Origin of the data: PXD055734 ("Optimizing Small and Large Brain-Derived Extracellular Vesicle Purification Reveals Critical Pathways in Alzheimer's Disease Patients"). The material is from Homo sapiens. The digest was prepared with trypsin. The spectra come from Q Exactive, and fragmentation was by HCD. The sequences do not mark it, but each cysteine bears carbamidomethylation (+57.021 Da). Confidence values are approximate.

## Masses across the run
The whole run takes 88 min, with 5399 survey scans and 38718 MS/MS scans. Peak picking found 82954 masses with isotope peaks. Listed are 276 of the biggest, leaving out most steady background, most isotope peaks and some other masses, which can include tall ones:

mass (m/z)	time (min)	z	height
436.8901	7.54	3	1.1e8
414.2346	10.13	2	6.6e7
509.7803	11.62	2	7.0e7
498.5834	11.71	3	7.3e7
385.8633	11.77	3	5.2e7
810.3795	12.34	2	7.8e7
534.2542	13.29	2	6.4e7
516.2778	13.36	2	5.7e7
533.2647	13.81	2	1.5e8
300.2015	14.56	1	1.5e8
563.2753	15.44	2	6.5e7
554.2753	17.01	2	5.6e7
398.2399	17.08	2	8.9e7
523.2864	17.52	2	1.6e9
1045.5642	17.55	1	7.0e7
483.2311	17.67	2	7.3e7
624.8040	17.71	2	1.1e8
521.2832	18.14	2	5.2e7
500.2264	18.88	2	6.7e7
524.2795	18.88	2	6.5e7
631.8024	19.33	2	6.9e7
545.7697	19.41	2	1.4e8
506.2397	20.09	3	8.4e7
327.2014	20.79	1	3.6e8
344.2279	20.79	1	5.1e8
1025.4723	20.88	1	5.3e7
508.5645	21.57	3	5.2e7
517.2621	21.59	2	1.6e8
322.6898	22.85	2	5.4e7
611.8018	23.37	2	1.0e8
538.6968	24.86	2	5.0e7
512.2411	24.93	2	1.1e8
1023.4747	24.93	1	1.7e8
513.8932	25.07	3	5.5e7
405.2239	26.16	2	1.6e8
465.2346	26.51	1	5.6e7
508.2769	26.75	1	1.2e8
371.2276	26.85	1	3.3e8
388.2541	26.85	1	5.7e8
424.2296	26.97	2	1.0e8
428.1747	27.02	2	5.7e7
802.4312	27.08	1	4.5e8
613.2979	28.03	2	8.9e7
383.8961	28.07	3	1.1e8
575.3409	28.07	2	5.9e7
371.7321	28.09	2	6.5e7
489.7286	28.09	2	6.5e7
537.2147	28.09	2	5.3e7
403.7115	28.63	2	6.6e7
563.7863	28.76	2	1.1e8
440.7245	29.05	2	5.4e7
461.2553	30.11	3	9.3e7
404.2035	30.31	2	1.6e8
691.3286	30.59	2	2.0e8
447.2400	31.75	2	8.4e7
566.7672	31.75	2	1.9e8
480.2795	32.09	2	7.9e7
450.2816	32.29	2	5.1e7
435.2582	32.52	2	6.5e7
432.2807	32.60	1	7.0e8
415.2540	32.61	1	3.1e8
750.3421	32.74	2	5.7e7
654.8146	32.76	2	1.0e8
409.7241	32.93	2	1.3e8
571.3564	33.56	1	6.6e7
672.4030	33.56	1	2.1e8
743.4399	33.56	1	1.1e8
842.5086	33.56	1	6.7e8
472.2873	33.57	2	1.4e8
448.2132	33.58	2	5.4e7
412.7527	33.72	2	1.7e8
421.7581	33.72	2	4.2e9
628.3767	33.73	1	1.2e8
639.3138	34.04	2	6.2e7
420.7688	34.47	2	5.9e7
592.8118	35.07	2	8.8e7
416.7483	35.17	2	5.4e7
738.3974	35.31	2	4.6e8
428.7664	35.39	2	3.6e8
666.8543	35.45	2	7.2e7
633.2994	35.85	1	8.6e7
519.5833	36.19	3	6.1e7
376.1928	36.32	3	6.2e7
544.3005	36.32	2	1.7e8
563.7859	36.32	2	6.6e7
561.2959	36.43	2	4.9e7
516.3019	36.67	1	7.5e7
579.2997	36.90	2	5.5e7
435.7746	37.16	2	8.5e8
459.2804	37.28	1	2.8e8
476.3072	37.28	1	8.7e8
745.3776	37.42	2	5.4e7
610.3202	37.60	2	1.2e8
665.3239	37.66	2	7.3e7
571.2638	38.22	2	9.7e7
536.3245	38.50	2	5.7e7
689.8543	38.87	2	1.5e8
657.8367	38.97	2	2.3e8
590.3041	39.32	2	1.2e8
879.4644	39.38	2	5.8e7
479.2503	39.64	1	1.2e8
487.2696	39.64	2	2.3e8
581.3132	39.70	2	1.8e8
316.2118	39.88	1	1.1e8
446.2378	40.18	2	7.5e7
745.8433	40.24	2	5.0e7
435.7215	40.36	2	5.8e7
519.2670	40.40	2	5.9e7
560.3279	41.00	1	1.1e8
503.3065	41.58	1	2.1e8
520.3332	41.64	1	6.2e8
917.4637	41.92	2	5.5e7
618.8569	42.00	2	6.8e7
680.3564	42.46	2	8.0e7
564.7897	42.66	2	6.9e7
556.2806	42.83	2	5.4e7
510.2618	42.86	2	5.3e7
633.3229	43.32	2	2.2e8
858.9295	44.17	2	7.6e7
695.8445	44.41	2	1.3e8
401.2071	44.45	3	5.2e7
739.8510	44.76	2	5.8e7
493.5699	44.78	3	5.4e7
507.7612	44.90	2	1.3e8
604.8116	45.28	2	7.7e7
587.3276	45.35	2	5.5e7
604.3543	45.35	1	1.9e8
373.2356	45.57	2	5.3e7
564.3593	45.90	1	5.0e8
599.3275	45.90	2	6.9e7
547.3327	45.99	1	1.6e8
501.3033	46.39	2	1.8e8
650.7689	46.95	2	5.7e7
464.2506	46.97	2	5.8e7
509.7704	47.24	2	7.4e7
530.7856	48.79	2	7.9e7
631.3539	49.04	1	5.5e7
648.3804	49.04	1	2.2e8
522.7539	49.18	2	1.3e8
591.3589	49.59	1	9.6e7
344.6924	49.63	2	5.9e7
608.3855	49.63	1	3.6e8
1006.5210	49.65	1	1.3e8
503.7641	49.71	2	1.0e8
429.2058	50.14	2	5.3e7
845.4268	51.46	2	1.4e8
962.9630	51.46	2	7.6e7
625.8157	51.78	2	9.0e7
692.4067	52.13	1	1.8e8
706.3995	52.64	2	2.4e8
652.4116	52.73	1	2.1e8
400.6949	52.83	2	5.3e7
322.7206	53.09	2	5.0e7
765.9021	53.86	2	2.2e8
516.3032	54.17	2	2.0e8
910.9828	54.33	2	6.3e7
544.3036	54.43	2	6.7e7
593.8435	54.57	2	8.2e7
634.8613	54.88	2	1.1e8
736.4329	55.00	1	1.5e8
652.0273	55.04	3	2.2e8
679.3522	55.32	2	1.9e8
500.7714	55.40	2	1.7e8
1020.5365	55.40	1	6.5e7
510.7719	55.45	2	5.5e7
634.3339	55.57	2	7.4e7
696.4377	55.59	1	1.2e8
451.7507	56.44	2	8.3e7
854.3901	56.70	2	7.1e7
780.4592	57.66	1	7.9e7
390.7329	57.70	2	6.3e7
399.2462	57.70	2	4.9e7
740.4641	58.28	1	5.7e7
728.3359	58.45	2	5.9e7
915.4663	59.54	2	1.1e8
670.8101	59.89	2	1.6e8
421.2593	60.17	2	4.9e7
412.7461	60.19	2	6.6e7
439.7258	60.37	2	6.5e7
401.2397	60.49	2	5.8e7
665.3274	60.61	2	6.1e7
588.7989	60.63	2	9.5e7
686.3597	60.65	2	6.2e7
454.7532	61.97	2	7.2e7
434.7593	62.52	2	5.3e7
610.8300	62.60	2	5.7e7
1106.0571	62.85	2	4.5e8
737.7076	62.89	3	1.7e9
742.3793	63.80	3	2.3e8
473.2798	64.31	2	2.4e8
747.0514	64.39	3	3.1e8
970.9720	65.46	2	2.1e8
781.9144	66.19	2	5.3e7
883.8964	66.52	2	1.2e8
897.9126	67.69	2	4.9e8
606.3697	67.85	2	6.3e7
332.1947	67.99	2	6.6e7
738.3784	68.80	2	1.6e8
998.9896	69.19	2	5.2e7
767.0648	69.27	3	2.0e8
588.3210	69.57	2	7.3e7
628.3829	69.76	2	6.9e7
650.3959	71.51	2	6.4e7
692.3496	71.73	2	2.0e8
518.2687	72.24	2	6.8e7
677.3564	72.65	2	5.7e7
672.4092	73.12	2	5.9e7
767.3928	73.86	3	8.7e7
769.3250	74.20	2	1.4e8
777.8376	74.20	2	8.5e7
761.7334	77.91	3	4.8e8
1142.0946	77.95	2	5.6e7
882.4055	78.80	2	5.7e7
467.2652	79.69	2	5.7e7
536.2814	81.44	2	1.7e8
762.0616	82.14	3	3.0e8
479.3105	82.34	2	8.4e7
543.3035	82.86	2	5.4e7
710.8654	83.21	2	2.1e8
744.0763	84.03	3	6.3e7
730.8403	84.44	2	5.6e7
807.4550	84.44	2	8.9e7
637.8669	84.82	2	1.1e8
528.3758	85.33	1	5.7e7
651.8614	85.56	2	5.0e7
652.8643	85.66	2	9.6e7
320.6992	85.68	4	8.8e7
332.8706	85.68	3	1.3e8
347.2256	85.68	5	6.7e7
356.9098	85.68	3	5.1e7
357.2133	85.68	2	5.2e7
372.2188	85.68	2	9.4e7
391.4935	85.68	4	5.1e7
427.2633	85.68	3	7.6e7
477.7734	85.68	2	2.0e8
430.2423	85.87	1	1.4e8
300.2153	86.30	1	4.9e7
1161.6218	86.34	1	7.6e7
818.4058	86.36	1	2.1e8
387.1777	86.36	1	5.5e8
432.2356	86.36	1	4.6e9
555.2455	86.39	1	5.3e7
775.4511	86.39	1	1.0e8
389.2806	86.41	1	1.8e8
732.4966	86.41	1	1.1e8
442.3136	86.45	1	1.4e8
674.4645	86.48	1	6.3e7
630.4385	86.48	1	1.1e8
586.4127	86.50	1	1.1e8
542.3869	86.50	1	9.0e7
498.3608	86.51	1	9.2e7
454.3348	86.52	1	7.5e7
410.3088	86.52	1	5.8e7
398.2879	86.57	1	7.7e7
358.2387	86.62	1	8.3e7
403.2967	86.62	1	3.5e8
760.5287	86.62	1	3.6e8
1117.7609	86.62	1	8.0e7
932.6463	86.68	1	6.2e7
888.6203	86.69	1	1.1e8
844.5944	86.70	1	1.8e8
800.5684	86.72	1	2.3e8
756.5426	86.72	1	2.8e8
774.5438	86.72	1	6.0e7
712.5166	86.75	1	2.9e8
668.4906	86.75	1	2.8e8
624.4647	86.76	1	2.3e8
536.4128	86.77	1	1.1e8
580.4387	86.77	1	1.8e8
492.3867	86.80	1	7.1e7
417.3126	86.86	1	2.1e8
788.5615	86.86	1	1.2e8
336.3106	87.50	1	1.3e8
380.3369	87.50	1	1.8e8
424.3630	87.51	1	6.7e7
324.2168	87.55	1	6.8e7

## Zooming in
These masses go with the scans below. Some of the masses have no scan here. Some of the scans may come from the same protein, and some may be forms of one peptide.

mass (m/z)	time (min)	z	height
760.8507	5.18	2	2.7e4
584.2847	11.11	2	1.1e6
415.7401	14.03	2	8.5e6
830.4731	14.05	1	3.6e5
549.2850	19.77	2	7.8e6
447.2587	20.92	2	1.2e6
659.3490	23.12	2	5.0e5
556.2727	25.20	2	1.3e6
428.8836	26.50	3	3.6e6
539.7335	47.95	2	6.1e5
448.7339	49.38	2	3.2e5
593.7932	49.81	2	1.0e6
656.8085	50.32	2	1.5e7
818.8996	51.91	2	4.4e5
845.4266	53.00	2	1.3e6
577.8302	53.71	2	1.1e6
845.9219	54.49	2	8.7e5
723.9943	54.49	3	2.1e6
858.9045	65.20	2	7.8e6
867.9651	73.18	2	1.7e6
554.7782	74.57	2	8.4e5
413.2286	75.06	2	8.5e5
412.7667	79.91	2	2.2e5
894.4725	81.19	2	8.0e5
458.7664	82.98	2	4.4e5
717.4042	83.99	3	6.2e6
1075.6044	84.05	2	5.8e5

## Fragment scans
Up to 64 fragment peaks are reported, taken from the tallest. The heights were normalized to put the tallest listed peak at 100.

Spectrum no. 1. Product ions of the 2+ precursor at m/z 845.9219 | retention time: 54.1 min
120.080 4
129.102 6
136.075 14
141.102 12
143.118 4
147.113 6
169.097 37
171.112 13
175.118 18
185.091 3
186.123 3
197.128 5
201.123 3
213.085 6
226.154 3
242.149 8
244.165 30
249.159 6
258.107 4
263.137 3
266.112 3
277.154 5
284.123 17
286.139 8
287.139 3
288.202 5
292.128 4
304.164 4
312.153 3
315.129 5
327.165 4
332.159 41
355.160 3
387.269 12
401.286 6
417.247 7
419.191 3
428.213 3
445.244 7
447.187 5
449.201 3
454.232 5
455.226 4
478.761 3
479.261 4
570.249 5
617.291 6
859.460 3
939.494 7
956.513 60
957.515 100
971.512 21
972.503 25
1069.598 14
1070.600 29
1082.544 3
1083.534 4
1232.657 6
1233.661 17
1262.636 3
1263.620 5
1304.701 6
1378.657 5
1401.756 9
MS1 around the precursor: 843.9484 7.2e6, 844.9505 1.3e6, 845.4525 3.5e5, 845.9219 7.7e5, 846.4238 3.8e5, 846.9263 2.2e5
Putative peptide: IGAADYQPTEQ(deam)DILR - about even; or IGAADYQ(deam)PTEQDILR - about even
Too few site-determining ions to place the modification firmly.
Protein: Guanine nucleotide-binding protein G(o) subunit alpha (GNAO1, P09471)
Assigned peaks for the first candidate:
- 175.118: y1
- 288.202: y2
- 401.286: y3
- 972.503: y8
- 1263.620: y10
- 1378.657: y11
- 171.112: b2
- 242.149: b3
- 428.213: b5
- 1082.544: y9-H2O
- 1083.534: y9-NH3
- 143.118: a2
- 136.075: Y immonium

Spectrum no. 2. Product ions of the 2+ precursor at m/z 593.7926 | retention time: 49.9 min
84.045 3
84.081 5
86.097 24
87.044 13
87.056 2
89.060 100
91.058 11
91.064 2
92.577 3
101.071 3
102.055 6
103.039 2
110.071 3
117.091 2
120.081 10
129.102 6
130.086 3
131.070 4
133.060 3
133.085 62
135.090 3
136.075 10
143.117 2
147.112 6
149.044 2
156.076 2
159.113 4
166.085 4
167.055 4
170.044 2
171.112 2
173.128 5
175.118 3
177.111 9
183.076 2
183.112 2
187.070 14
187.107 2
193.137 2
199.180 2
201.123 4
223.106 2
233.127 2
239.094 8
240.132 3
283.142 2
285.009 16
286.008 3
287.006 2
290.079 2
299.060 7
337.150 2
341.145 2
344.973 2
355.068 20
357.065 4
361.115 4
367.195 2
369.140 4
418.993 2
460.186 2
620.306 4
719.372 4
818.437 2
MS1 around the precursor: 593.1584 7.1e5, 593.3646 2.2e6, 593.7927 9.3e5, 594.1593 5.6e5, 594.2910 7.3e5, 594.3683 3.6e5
Putative peptide: (pyro)-QAGEVVCEAIK - highly likely
Protein: Inositol monophosphatase 1 (IMPA1, P29218)
Assigned peaks:
- 147.112: y1
- 620.306: y5
- 719.372: y6
- 818.437: y7
- 183.076: b2
- 369.140: b4
- 129.102: y1-H2O
- 130.086: y1-NH3
- 84.045: a1
- 341.145: a4
- 84.081: K-NH3 immonium
- 86.097: L/I immonium
- 101.071: Q immonium
- 102.055: E immonium

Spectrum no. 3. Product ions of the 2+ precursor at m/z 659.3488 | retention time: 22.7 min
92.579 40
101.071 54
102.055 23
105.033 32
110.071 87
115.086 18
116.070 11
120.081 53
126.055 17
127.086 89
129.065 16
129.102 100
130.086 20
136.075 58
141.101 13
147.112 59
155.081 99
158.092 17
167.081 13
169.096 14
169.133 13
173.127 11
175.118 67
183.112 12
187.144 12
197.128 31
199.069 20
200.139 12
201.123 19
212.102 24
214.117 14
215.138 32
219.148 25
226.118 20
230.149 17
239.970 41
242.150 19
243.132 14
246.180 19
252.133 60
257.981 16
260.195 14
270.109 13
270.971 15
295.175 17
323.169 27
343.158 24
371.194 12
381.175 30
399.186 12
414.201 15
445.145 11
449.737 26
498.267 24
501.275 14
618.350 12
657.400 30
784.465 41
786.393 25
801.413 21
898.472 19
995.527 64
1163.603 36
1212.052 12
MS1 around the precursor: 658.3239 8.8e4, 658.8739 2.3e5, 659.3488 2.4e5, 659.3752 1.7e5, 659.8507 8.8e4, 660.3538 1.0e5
Putative peptide: GPPAPPPNLTSNR - almost certain
Protein: Vesicle-associated membrane protein 2 (VAMP2, P63027)
Assigned peaks:
- 175.118: y1
- 801.413: y7
- 898.472: y8
- 449.737: y8^2+
- 995.527: y9
- 498.267: y9^2+
- 1163.603: y11
- 155.081: b2
- 252.133: b3
- 323.169: b4
- 158.092: y1-NH3
- 127.086: a2
- 295.175: a4

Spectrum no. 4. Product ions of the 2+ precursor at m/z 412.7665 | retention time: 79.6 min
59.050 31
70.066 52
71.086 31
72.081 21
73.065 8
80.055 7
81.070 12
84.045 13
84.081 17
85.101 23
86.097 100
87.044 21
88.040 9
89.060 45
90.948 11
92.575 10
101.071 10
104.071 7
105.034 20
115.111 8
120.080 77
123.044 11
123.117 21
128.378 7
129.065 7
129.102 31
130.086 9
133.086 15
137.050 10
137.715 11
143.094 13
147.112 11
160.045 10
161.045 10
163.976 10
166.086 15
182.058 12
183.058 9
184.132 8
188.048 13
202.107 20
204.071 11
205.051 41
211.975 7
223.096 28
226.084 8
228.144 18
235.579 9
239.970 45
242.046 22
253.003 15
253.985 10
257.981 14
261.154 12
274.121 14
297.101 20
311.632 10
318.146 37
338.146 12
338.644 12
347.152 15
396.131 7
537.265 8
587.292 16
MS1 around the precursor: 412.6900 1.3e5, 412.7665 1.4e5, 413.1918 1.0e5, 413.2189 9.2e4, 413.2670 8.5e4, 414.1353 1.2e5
Putative peptide: unknown

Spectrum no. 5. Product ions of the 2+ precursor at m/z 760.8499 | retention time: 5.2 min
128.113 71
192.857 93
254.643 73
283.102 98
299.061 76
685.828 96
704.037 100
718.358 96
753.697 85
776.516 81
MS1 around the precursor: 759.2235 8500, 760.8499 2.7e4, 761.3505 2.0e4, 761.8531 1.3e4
Putative peptide: FWAWDPEEERR - about even
Protein: LIM and calponin homology domains-containing protein 1 (LIMCH1, Q9UPQ0), if the peptide is right
Assigned peaks:
- 718.358: y5

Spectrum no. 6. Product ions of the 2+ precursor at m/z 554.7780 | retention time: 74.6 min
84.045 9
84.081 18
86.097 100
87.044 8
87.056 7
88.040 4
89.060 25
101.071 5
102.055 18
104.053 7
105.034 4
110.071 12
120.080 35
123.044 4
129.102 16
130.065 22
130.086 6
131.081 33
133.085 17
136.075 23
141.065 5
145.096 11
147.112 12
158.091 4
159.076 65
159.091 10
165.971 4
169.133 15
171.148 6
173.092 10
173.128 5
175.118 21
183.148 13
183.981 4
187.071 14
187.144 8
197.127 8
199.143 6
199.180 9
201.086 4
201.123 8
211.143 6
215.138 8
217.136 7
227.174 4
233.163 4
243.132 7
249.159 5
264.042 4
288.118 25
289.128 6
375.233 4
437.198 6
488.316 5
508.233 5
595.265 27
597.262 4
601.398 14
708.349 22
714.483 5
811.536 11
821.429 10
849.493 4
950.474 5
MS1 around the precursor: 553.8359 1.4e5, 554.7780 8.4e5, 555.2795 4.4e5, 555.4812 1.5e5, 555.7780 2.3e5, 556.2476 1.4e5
Putative peptide: SAELLSAMMR - almost certain
Protein: Guanine nucleotide-binding protein G(o) subunit alpha (GNAO1, P09471)
Assigned peaks:
- 175.118: y1
- 437.198: y3
- 508.233: y4
- 595.265: y5
- 708.349: y6
- 821.429: y7
- 950.474: y8
- 159.076: b2
- 288.118: b3
- 158.091: y1-NH3
- 289.128: y2-NH3
- 141.065: b2-H2O
- 131.081: a2
- 173.092: int. AE-CO
- 173.128: int. LS-CO
- 199.180: int. LL-CO
- 201.086: int. AE
- 201.123: int. LS
- 215.138: int. EL-CO
- 227.174: int. LL
- 243.132: int. EL
- 84.045: E-H2O immonium
- 86.097: L/I immonium
- 102.055: E immonium
- 104.053: M immonium

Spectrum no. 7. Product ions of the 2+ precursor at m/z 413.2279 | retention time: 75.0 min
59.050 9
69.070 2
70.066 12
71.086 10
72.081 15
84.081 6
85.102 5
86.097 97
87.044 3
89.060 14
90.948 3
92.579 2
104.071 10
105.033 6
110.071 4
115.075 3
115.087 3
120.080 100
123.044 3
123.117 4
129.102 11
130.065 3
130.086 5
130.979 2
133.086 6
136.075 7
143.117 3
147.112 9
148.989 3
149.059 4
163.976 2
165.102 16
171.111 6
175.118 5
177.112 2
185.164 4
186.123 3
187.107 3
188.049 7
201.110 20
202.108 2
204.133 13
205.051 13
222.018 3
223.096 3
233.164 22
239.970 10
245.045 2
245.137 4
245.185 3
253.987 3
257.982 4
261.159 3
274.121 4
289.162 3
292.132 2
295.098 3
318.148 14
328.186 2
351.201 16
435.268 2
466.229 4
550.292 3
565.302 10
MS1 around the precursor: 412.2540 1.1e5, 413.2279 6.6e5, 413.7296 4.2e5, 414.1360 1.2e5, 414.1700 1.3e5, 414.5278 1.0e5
Putative peptide: FSTKTNK - more likely than not
Protein: Olfactory receptor 1L3 (OR1L3, Q8NH93), if the peptide is right
Assigned peaks:
- 147.112: y1
- 261.159: y2
- 565.302: b5
- 129.102: y1-H2O
- 130.086: y1-NH3
- 318.148: b3-H2O
- 84.081: K-NH3 immonium
- 120.080: F immonium

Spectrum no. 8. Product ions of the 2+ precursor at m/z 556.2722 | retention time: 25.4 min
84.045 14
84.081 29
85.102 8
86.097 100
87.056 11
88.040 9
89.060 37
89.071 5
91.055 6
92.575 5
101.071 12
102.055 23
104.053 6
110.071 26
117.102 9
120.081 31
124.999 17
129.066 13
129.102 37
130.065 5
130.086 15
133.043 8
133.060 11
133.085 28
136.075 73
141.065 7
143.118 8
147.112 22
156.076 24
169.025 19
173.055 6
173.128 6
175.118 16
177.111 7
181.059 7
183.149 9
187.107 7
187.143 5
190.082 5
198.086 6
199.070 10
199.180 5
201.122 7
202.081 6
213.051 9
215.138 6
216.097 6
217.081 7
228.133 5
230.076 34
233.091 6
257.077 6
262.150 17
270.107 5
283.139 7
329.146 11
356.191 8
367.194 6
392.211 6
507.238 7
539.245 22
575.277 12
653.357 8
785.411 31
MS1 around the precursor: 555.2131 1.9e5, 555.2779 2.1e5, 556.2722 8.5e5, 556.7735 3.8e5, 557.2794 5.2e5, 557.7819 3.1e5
Putative peptide: AGSENPSISLH - about even
Protein: A-type potassium channel modulatory protein DPP6 (DPP6, P42658), if the peptide is right
Assigned peaks:
- 156.076: y1
- 356.191: y3
- 653.357: y6
- 129.066: b2
- 216.097: b3
- 198.086: b3-H2O
- 101.071: a2
- 84.045: E-H2O immonium
- 86.097: L/I immonium
- 87.056: N immonium
- 102.055: E immonium
- 110.071: H immonium

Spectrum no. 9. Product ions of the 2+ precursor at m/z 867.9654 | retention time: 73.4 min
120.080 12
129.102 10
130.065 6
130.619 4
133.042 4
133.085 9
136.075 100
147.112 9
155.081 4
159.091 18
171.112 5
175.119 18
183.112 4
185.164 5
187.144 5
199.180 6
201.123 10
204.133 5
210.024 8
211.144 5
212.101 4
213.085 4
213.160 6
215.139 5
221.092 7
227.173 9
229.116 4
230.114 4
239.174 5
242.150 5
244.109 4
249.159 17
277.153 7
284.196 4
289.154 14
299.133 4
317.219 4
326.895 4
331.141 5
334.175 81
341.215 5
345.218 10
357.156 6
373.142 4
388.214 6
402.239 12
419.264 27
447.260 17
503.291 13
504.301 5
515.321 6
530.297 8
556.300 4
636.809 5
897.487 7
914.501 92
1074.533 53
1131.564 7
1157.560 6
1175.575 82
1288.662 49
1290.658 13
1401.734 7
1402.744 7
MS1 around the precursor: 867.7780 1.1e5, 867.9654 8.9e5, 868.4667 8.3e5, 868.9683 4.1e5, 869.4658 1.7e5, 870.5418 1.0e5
Putative peptide: LGYILTCPSNLGTGLR - almost certain
Protein: Creatine kinase B-type (CKB, P12277) (or a close relative)
Assigned peaks:
- 175.119: y1
- 345.218: y3
- 503.291: y5
- 914.501: y9
- 1074.533: y10
- 1175.575: y11
- 1288.662: y12
- 1401.734: y13
- 171.112: b2
- 334.175: b3
- 447.260: b4
- 897.487: y9-NH3
- 1157.560: y11-H2O
- 419.264: a4
- 187.144: int. LT-CO
- 199.180: int. IL-CO
- 215.139: int. LT
- 221.092: int. GY
- 227.173: int. IL
- 249.159: int. YI-CO
- 277.153: int. YI
- 299.133: int. PSN
- 133.042: C(cam) immonium
- 136.075: Y immonium
- 1402.744: y13 M+1

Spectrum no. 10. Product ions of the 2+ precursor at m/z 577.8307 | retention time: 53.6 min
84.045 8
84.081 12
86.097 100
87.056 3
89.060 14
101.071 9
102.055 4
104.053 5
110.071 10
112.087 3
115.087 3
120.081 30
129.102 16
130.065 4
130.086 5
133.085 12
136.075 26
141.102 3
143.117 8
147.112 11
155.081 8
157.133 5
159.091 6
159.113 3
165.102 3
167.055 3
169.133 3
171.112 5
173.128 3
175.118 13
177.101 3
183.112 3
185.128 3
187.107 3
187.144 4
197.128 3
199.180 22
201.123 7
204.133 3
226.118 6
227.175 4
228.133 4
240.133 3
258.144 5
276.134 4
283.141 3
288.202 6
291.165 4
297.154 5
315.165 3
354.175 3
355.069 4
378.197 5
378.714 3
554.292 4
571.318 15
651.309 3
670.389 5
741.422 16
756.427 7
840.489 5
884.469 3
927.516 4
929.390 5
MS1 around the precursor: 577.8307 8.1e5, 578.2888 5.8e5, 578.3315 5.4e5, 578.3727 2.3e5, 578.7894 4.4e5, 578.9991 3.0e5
Putative peptide: GGLSVAVPGEIR - almost certain
Protein: Glutathione hydrolase 1 proenzyme (GGT1, P19440) (or a close relative)
Assigned peaks:
- 175.118: y1
- 288.202: y2
- 571.318: y5
- 670.389: y6
- 741.422: y7
- 840.489: y8
- 927.516: y9
- 228.133: b3
- 315.165: b4
- 554.292: y5-NH3
- 297.154: b4-H2O
- 87.056: a2
- 240.133: int. GLS-H2O
- 258.144: int. GLS
- 84.045: E-H2O immonium
- 86.097: L/I immonium
- 102.055: E immonium
- 112.087: R-NH3 immonium
Another precursor seems to contribute: LIYDSWSSGK (2+), giving y1 147.112, y2 204.133, b2 227.175, y3 291.165, y4 378.197, y6 651.309, y8 929.390

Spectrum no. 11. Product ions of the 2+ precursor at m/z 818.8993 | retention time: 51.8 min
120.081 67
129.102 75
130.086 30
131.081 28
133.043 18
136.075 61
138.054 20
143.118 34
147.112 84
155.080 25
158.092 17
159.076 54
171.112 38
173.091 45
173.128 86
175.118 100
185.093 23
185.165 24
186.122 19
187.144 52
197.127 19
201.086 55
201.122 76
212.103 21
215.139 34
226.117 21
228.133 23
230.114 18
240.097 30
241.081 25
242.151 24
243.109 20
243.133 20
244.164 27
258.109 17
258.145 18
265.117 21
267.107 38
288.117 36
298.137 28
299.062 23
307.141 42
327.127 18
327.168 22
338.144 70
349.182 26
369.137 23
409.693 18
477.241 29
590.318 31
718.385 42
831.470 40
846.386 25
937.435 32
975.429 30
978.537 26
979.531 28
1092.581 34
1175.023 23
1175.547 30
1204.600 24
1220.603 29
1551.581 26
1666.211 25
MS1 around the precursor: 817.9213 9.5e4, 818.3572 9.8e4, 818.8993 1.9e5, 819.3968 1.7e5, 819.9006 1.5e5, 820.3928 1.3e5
Putative peptide: SAEEQNFLQLQSSR - almost certain
Protein: CD209 antigen (CD209, Q9NNX6)
Assigned peaks:
- 175.118: y1
- 349.182: y3
- 477.241: y4
- 590.318: y5
- 718.385: y6
- 831.470: y7
- 978.537: y8
- 1092.581: y9
- 159.076: b2
- 288.117: b3
- 158.092: y1-NH3
- 131.081: a2
- 120.081: F immonium

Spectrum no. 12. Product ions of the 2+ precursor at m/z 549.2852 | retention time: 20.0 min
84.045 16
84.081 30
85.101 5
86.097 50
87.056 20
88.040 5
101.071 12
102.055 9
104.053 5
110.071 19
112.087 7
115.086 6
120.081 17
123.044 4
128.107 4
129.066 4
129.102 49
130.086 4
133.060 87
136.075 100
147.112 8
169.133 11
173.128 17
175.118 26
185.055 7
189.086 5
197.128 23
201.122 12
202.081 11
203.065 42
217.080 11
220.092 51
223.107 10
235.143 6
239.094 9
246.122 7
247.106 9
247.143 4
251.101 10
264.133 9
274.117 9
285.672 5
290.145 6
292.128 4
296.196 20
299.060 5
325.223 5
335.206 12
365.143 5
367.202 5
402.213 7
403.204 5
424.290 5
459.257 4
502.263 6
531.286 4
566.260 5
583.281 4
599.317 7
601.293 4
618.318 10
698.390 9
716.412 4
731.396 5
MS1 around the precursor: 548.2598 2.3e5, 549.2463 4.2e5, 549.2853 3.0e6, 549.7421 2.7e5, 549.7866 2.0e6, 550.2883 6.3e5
Putative peptide: QYKPVVYSN - less likely
Protein: Guanine nucleotide-binding protein G(o) subunit alpha (GNAO1, P09471), if the peptide is right
Assigned peaks:
- 133.060: y1
- 220.092: y2
- 292.128: b2
- 202.081: y2-H2O
- 203.065: y2-NH3
- 365.143: y3-H2O
- 274.117: b2-H2O
- 402.213: b3-H2O
- 403.204: b3-NH3
- 599.317: b5-NH3
- 698.390: b6-NH3
- 101.071: a1
- 264.133: a2
- 169.133: int. PV-CO
- 197.128: int. PV
- 223.107: int. YS-CO
- 251.101: int. YS
- 296.196: int. PVV
- 325.223: int. KPV
- 424.290: int. KPVV
- 459.257: int. PVVY
- 84.045: Q-NH3 immonium
- 84.081: K-NH3 immonium
- 87.056: N immonium
- 136.075: Y immonium

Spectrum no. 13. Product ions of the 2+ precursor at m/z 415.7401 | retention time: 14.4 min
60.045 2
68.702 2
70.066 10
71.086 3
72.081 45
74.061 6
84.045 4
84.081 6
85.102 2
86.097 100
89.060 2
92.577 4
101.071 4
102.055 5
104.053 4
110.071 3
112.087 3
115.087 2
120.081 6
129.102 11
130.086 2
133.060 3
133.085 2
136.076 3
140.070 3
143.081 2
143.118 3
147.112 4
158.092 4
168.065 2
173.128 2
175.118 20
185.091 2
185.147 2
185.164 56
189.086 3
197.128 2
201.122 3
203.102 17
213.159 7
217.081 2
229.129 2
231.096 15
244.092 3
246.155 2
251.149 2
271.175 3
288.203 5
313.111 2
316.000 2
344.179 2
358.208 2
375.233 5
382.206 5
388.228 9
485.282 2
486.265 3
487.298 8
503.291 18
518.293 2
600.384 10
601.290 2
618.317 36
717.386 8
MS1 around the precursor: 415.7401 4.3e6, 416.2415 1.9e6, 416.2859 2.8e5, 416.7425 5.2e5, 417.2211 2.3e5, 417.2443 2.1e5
Putative peptide: TELVAAAR - almost certain
Protein: Protein tweety homolog 1 (TTYH1, Q9H313)
Assigned peaks:
- 175.118: y1
- 246.155: y2
- 388.228: y4
- 487.298: y5
- 600.384: y6
- 231.096: b2
- 344.179: b3
- 158.092: y1-NH3
- 229.129: y2-NH3
- 74.061: a1
- 203.102: a2
- 115.087: int. AA-CO
- 143.081: int. AA
- 185.164: int. LV-CO
- 213.159: int. LV
- 72.081: V immonium
- 84.045: E-H2O immonium
- 86.097: L/I immonium
- 102.055: E immonium
- 112.087: R-NH3 immonium

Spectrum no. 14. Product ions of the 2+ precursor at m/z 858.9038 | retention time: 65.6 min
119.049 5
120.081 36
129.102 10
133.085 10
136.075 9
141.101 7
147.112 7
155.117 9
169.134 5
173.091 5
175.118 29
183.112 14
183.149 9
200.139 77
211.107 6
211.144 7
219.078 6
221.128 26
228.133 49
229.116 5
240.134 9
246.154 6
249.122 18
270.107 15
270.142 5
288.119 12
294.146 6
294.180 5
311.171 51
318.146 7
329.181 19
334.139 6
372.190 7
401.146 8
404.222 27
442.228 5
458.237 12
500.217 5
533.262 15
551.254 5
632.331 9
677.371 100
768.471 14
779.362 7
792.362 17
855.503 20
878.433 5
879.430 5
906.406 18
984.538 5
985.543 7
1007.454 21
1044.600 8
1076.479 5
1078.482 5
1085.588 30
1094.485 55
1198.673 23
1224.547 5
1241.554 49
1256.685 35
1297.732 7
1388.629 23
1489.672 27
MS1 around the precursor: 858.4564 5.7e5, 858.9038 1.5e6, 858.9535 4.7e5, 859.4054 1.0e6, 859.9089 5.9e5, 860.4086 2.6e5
Putative peptide: NITFFSTNCVEGTAR - almost certain
Protein: Sodium/potassium-transporting ATPase subunit alpha-3 (ATP1A3, P13637)
Assigned peaks:
- 175.118: y1
- 246.154: y2
- 404.222: y4
- 533.262: y5
- 632.331: y6
- 792.362: y7
- 906.406: y8
- 1007.454: y9
- 1094.485: y10
- 1241.554: y11
- 1388.629: y12
- 1489.672: y13
- 228.133: b2
- 329.181: b3
- 1076.479: y10-H2O
- 211.107: b2-NH3
- 311.171: b3-H2O
- 458.237: b4-H2O
- 200.139: a2
- 173.091: int. TA
- 221.128: int. TF-CO
- 229.116: int. VE
- 249.122: int. TF
- 270.107: int. EGT-H2O
- 288.119: int. EGT
- 120.081: F immonium

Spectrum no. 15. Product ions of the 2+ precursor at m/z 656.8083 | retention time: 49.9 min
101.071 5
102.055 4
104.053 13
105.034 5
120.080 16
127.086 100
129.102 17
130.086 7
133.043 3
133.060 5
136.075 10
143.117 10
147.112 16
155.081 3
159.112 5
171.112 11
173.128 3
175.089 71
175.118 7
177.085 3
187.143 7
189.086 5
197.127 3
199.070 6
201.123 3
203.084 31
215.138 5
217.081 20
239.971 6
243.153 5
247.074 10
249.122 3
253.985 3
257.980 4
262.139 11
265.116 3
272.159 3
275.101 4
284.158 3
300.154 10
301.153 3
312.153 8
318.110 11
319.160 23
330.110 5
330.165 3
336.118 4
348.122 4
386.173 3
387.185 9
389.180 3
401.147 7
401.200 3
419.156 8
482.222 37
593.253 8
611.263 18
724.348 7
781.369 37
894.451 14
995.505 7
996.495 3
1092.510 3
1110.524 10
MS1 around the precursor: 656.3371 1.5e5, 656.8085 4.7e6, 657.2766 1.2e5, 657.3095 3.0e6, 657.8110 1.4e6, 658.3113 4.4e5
Putative peptide: AMDTLGIEYGDK - almost certain
Protein: Guanine nucleotide-binding protein G(o) subunit alpha (GNAO1, P09471)
Assigned peaks:
- 147.112: y1
- 262.139: y2
- 319.160: y3
- 482.222: y4
- 611.263: y5
- 724.348: y6
- 781.369: y7
- 894.451: y8
- 995.505: y9
- 1110.524: y10
- 203.084: b2
- 318.110: b3
- 419.156: b4
- 129.102: y1-H2O
- 130.086: y1-NH3
- 593.253: y5-H2O
- 1092.510: y10-H2O
- 401.147: b4-H2O
- 175.089: a2
- 143.117: int. LG-CO
- 171.112: int. LG
- 187.143: int. TL-CO
- 189.086: int. DT-CO
- 197.127: int. TL-H2O
- 199.070: int. DT-H2O
- 215.138: int. TL
- 217.081: int. DT
- 247.074: int. MD
- 272.159: int. TLG
- 300.154: int. GIE
- 312.153: int. DTL-H2O
- 330.110: int. MDT-H2O
- 330.165: int. DTL
- 336.118: int. YGD
- 348.122: int. MDT
- 387.185: int. DTLG
- 102.055: E immonium
- 104.053: M immonium
- 136.075: Y immonium

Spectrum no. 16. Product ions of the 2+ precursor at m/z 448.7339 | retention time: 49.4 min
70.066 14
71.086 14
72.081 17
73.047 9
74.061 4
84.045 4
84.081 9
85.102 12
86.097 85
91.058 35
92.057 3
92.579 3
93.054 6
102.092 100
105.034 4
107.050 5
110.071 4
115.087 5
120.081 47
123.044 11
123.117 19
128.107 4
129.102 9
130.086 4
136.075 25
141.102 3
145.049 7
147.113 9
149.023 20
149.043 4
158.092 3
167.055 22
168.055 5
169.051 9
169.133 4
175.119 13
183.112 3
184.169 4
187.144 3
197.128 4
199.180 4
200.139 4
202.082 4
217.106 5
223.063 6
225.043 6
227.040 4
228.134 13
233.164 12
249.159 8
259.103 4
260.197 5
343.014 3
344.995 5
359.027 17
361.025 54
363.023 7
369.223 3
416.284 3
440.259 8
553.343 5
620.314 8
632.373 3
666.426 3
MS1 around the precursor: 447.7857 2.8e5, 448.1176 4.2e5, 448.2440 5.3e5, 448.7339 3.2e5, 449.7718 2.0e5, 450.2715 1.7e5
Putative peptide: GSGGTPAPPR - about even
Protein: Laminin subunit alpha-2 (LAMA2, P24043), if the peptide is right
Assigned peaks:
- 175.119: y1
- 369.223: y3
- 440.259: y4
- 202.082: b3
- 259.103: b4
- 158.092: y1-NH3
- 70.066: P immonium
- 74.061: T immonium

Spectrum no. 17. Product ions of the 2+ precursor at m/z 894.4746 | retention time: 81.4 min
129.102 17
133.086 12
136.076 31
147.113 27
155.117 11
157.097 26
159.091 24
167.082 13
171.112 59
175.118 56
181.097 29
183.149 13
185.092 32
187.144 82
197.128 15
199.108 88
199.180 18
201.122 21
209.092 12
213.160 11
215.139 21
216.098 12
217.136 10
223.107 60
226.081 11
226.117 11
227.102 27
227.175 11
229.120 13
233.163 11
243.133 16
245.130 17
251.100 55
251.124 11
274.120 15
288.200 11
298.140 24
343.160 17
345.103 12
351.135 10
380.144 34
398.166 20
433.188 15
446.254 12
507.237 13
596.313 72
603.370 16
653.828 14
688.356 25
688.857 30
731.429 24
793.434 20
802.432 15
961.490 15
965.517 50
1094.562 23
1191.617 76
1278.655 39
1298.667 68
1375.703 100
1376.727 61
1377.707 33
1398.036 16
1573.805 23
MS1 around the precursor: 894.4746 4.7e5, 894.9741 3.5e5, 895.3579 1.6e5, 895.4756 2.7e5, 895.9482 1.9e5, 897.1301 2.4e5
Putative peptide: TLPTPSPEAYQAMLLR - almost certain
Protein: Glutathione S-transferase theta-2B (GSTT2B, P0CG30) (or a close relative)
Assigned peaks:
- 175.118: y1
- 288.200: y2
- 603.370: y5
- 731.429: y6
- 965.517: y8
- 1094.562: y9
- 1191.617: y10
- 596.313: y10^2+
- 1278.655: y11
- 1375.703: y12
- 688.356: y12^2+
- 1573.805: y14
- 215.139: b2
- 197.128: b2-H2O
- 187.144: a2
- 298.140: int. PEA
- 136.076: Y immonium
- 688.857: y12^2+ M+1

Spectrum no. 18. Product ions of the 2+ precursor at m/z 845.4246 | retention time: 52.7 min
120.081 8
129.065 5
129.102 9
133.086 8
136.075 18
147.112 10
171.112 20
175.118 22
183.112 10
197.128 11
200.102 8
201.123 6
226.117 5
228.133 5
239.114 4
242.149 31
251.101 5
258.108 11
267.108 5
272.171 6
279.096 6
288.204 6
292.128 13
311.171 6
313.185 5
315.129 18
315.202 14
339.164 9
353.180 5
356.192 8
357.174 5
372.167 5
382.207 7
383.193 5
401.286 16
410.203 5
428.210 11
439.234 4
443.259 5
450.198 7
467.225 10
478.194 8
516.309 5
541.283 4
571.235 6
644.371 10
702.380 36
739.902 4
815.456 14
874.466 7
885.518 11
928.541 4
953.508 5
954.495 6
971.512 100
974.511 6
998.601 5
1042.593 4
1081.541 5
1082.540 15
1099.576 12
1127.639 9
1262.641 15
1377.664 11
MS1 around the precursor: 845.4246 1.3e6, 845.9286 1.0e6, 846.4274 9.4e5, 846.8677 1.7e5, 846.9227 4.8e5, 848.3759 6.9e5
Putative peptide: IGAADYQPTEQDILR - almost certain
Protein: Guanine nucleotide-binding protein G(o) subunit alpha (GNAO1, P09471)
Assigned peaks:
- 175.118: y1
- 288.204: y2
- 401.286: y3
- 516.309: y4
- 644.371: y5
- 874.466: y7
- 971.512: y8
- 1099.576: y9
- 1262.641: y10
- 1377.664: y11
- 171.112: b2
- 242.149: b3
- 313.185: b4
- 428.210: b5
- 953.508: y8-H2O
- 954.495: y8-NH3
- 1082.540: y9-NH3
- 541.283: y9-H2O^2+
- 410.203: b5-H2O
- 129.065: int. GA
- 200.102: int. GAA
- 226.117: int. QP
- 251.101: int. DY-CO
- 258.108: int. EQ
- 279.096: int. DY
- 292.128: int. YQ
- 315.129: int. GAAD
- 357.174: int. QDI
- 478.194: int. ADYQ
- 571.235: int. PTEQD
- 136.075: Y immonium

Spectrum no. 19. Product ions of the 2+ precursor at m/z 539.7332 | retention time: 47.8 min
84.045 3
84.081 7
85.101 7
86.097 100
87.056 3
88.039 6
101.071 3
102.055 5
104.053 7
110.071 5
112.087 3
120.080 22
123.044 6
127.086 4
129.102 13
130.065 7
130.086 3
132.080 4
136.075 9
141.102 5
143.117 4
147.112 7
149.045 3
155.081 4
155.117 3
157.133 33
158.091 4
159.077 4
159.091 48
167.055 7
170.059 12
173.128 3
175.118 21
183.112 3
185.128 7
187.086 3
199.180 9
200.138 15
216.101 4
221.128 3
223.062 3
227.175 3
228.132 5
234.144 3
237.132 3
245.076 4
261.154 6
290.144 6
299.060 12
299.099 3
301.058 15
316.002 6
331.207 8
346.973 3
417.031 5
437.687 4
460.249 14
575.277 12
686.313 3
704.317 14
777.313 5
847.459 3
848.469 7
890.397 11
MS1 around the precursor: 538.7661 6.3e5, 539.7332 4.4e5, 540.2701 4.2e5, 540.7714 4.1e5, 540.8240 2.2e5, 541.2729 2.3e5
Putative peptide: FGPGEWDDR - more likely than not
Protein: Protein lifeguard 3 (TMBIM1, Q969X1), if the peptide is right
Assigned peaks:
- 175.118: y1
- 290.144: y2
- 777.313: y6
- 437.687: y7^2+
- 158.091: y1-NH3
- 187.086: b2-H2O
- 84.045: E-H2O immonium
- 88.039: D immonium
- 102.055: E immonium
- 112.087: R-NH3 immonium
- 120.080: F immonium
- 159.091: W immonium

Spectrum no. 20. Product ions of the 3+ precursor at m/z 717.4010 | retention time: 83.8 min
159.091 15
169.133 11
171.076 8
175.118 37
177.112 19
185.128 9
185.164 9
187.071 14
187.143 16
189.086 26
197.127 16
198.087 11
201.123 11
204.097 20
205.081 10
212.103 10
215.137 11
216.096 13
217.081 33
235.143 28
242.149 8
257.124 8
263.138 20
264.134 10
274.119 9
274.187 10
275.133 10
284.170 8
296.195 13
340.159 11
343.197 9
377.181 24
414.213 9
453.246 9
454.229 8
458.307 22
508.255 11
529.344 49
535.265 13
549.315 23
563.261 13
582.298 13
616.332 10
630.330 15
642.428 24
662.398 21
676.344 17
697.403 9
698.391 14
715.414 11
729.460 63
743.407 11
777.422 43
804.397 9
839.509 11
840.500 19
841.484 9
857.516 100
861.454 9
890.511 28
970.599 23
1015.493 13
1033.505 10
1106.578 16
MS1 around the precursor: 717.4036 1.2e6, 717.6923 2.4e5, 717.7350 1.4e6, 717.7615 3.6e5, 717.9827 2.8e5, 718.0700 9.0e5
Putative peptide: QYKPVVYSNTIQSLAAIVR - almost certain
Protein: Guanine nucleotide-binding protein G(o) subunit alpha (GNAO1, P09471)
Assigned peaks:
- 175.118: y1
- 274.187: y2
- 458.307: y4
- 529.344: y5
- 642.428: y6
- 729.460: y7
- 857.516: y8
- 970.599: y9
- 715.414: b6
- 839.509: y8-H2O
- 274.119: b2-H2O
- 697.403: b6-H2O
- 698.391: b6-NH3
- 861.454: b7-NH3
- 264.134: a2
- 296.195: int. PVV
- 343.197: int. TIQ

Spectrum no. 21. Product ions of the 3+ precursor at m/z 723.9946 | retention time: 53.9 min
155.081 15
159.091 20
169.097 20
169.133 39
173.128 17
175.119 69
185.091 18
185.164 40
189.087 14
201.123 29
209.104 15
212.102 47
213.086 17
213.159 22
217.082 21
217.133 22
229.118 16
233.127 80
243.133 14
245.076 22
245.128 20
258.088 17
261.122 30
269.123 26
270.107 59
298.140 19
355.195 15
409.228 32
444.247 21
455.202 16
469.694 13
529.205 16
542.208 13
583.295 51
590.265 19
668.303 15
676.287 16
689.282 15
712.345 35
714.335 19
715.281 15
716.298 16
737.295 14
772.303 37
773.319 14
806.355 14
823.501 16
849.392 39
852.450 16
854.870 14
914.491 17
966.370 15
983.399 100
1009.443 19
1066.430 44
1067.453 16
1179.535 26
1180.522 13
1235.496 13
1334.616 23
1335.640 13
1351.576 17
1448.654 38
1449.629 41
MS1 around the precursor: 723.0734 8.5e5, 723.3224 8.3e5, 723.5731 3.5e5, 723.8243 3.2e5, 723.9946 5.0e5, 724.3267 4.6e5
Putative peptide: FPAEDEFPDLSAHNNHMAK - about even
Protein: Creatine kinase B-type (CKB, P12277), if the peptide is right
Assigned peaks:
- 714.335: y6
- 1334.616: y12
- 245.128: b2
- 689.282: b6
- 201.123: y2-NH3
- 854.870: y15-NH3^2+
- 217.133: a2
Another precursor seems to contribute: SPSPCWGPNPVPYPGDLGCHESSPHR (4+), giving y1 175.119, b2 185.091, y3 409.228, b5 529.205, y5 583.295, b7 772.303, y7 849.392, b9 983.399, y10 1179.535, y12 1351.576

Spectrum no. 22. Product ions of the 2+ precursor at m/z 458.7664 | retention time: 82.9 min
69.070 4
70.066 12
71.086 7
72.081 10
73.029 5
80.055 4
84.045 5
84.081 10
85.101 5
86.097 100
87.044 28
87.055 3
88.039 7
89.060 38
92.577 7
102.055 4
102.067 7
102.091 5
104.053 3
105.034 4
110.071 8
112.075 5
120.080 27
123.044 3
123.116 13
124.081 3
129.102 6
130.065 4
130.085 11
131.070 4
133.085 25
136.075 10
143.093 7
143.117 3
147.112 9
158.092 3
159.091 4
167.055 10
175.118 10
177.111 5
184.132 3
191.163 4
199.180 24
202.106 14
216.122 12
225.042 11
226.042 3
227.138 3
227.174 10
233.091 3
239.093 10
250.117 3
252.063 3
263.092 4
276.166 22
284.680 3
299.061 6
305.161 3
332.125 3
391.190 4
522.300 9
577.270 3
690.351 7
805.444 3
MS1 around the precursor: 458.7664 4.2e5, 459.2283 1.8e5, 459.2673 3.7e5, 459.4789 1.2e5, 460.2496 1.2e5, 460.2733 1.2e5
Putative peptide: ILLWDTR - almost certain
Protein: Diphthine methyltransferase (DPH7, Q9BTV6) (or a close relative)
Assigned peaks:
- 175.118: y1
- 276.166: y2
- 391.190: y3
- 577.270: y4
- 690.351: y5
- 227.174: b2
- 158.092: y1-NH3
- 199.180: a2
- 86.097: L/I immonium
- 88.039: D immonium
- 159.091: W immonium

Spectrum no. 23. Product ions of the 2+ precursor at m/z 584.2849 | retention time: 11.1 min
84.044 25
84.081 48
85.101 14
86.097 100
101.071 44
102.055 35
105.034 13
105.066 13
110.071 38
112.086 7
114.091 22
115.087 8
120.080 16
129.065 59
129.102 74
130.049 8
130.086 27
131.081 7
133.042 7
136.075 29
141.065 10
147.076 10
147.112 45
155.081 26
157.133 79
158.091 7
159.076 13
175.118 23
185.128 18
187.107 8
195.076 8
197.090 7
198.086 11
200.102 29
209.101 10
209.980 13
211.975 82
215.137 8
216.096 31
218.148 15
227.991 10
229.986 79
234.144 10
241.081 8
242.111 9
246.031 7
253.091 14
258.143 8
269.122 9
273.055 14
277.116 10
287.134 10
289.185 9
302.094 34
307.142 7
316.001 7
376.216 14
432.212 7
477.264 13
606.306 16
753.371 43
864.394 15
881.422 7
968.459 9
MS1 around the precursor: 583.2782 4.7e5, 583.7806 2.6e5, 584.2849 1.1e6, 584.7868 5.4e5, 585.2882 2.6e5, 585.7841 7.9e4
Putative peptide: AGASQFETSAAK - almost certain
Protein: Vesicle-associated membrane protein 2 (VAMP2, P63027) (or a close relative)
Assigned peaks:
- 147.112: y1
- 218.148: y2
- 289.185: y3
- 376.216: y4
- 477.264: y5
- 606.306: y6
- 753.371: y7
- 881.422: y8
- 968.459: y9
- 129.065: b2
- 200.102: b3
- 287.134: b4
- 129.102: y1-H2O
- 130.086: y1-NH3
- 432.212: y8-H2O^2+
- 269.122: b4-H2O
- 101.071: a2
- 198.086: int. GAS-H2O
- 216.096: int. GAS
- 84.044: E-H2O immonium
- 84.081: K-NH3 immonium
- 102.055: E immonium
- 120.080: F immonium

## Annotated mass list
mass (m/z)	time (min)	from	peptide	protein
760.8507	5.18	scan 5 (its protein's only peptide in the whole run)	FWAWDPEEERR (uncertain)	LIMCH1, if the peptide is right (rests on one peptide)
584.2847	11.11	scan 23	AGASQFETSAAK	VAMP2 (or a close relative)
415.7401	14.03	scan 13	TELVAAAR	TTYH1
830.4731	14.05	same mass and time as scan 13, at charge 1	TELVAAAR	TTYH1
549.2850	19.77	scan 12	QYKPVVYSN (only a guess)	GNAO1, if the peptide is right
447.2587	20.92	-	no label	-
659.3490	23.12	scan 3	GPPAPPPNLTSNR	VAMP2
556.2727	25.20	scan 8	AGSENPSISLH (uncertain)	DPP6, if the peptide is right
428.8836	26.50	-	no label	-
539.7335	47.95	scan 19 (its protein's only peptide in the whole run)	FGPGEWDDR (uncertain)	TMBIM1, if the peptide is right (rests on one peptide)
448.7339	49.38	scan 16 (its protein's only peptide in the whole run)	GSGGTPAPPR (uncertain)	LAMA2, if the peptide is right (rests on one peptide)
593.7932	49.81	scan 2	(pyro)-QAGEVVCEAIK	IMPA1
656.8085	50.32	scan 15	AMDTLGIEYGDK	GNAO1
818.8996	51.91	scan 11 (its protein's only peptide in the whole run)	SAEEQNFLQLQSSR	CD209 (rests on one peptide)
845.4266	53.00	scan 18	IGAADYQPTEQDILR	GNAO1
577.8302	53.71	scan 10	GGLSVAVPGEIR	GGT1 (or a close relative)
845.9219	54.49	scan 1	IGAADYQPTEQ(deam)DILR (site uncertain)	GNAO1
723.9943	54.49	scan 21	FPAEDEFPDLSAHNNHMAK (uncertain)	CKB, if the peptide is right
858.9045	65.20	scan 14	NITFFSTNCVEGTAR	ATP1A3
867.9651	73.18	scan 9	LGYILTCPSNLGTGLR	CKB (or a close relative)
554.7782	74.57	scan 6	SAELLSAMMR	GNAO1
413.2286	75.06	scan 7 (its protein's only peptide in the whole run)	FSTKTNK (uncertain)	OR1L3, if the peptide is right (rests on one peptide)
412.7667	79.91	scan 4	no label	-
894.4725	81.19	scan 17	TLPTPSPEAYQAMLLR	GSTT2B (or a close relative)
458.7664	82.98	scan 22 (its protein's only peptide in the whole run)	ILLWDTR	DPH7 (or a close relative) (rests on one peptide)
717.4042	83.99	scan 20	QYKPVVYSNTIQSLAAIVR	GNAO1
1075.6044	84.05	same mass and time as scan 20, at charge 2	QYKPVVYSNTIQSLAAIVR	GNAO1

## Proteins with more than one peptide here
- Scans 1, 6, 15, 18 and 20: 4 peptides of Guanine nucleotide-binding protein G(o) subunit alpha (GNAO1, P09471). These scans cover residues 68-98, 121-130 and 163-177 of its 354 residues. Scan 12 may belong here too.
- Scans 3 and 23: 2 peptides of Vesicle-associated membrane protein 2 (VAMP2, P63027). These scans cover residues 18-30 and 72-83 of its 116 residues. 1 of the peptides could also come from a close relative.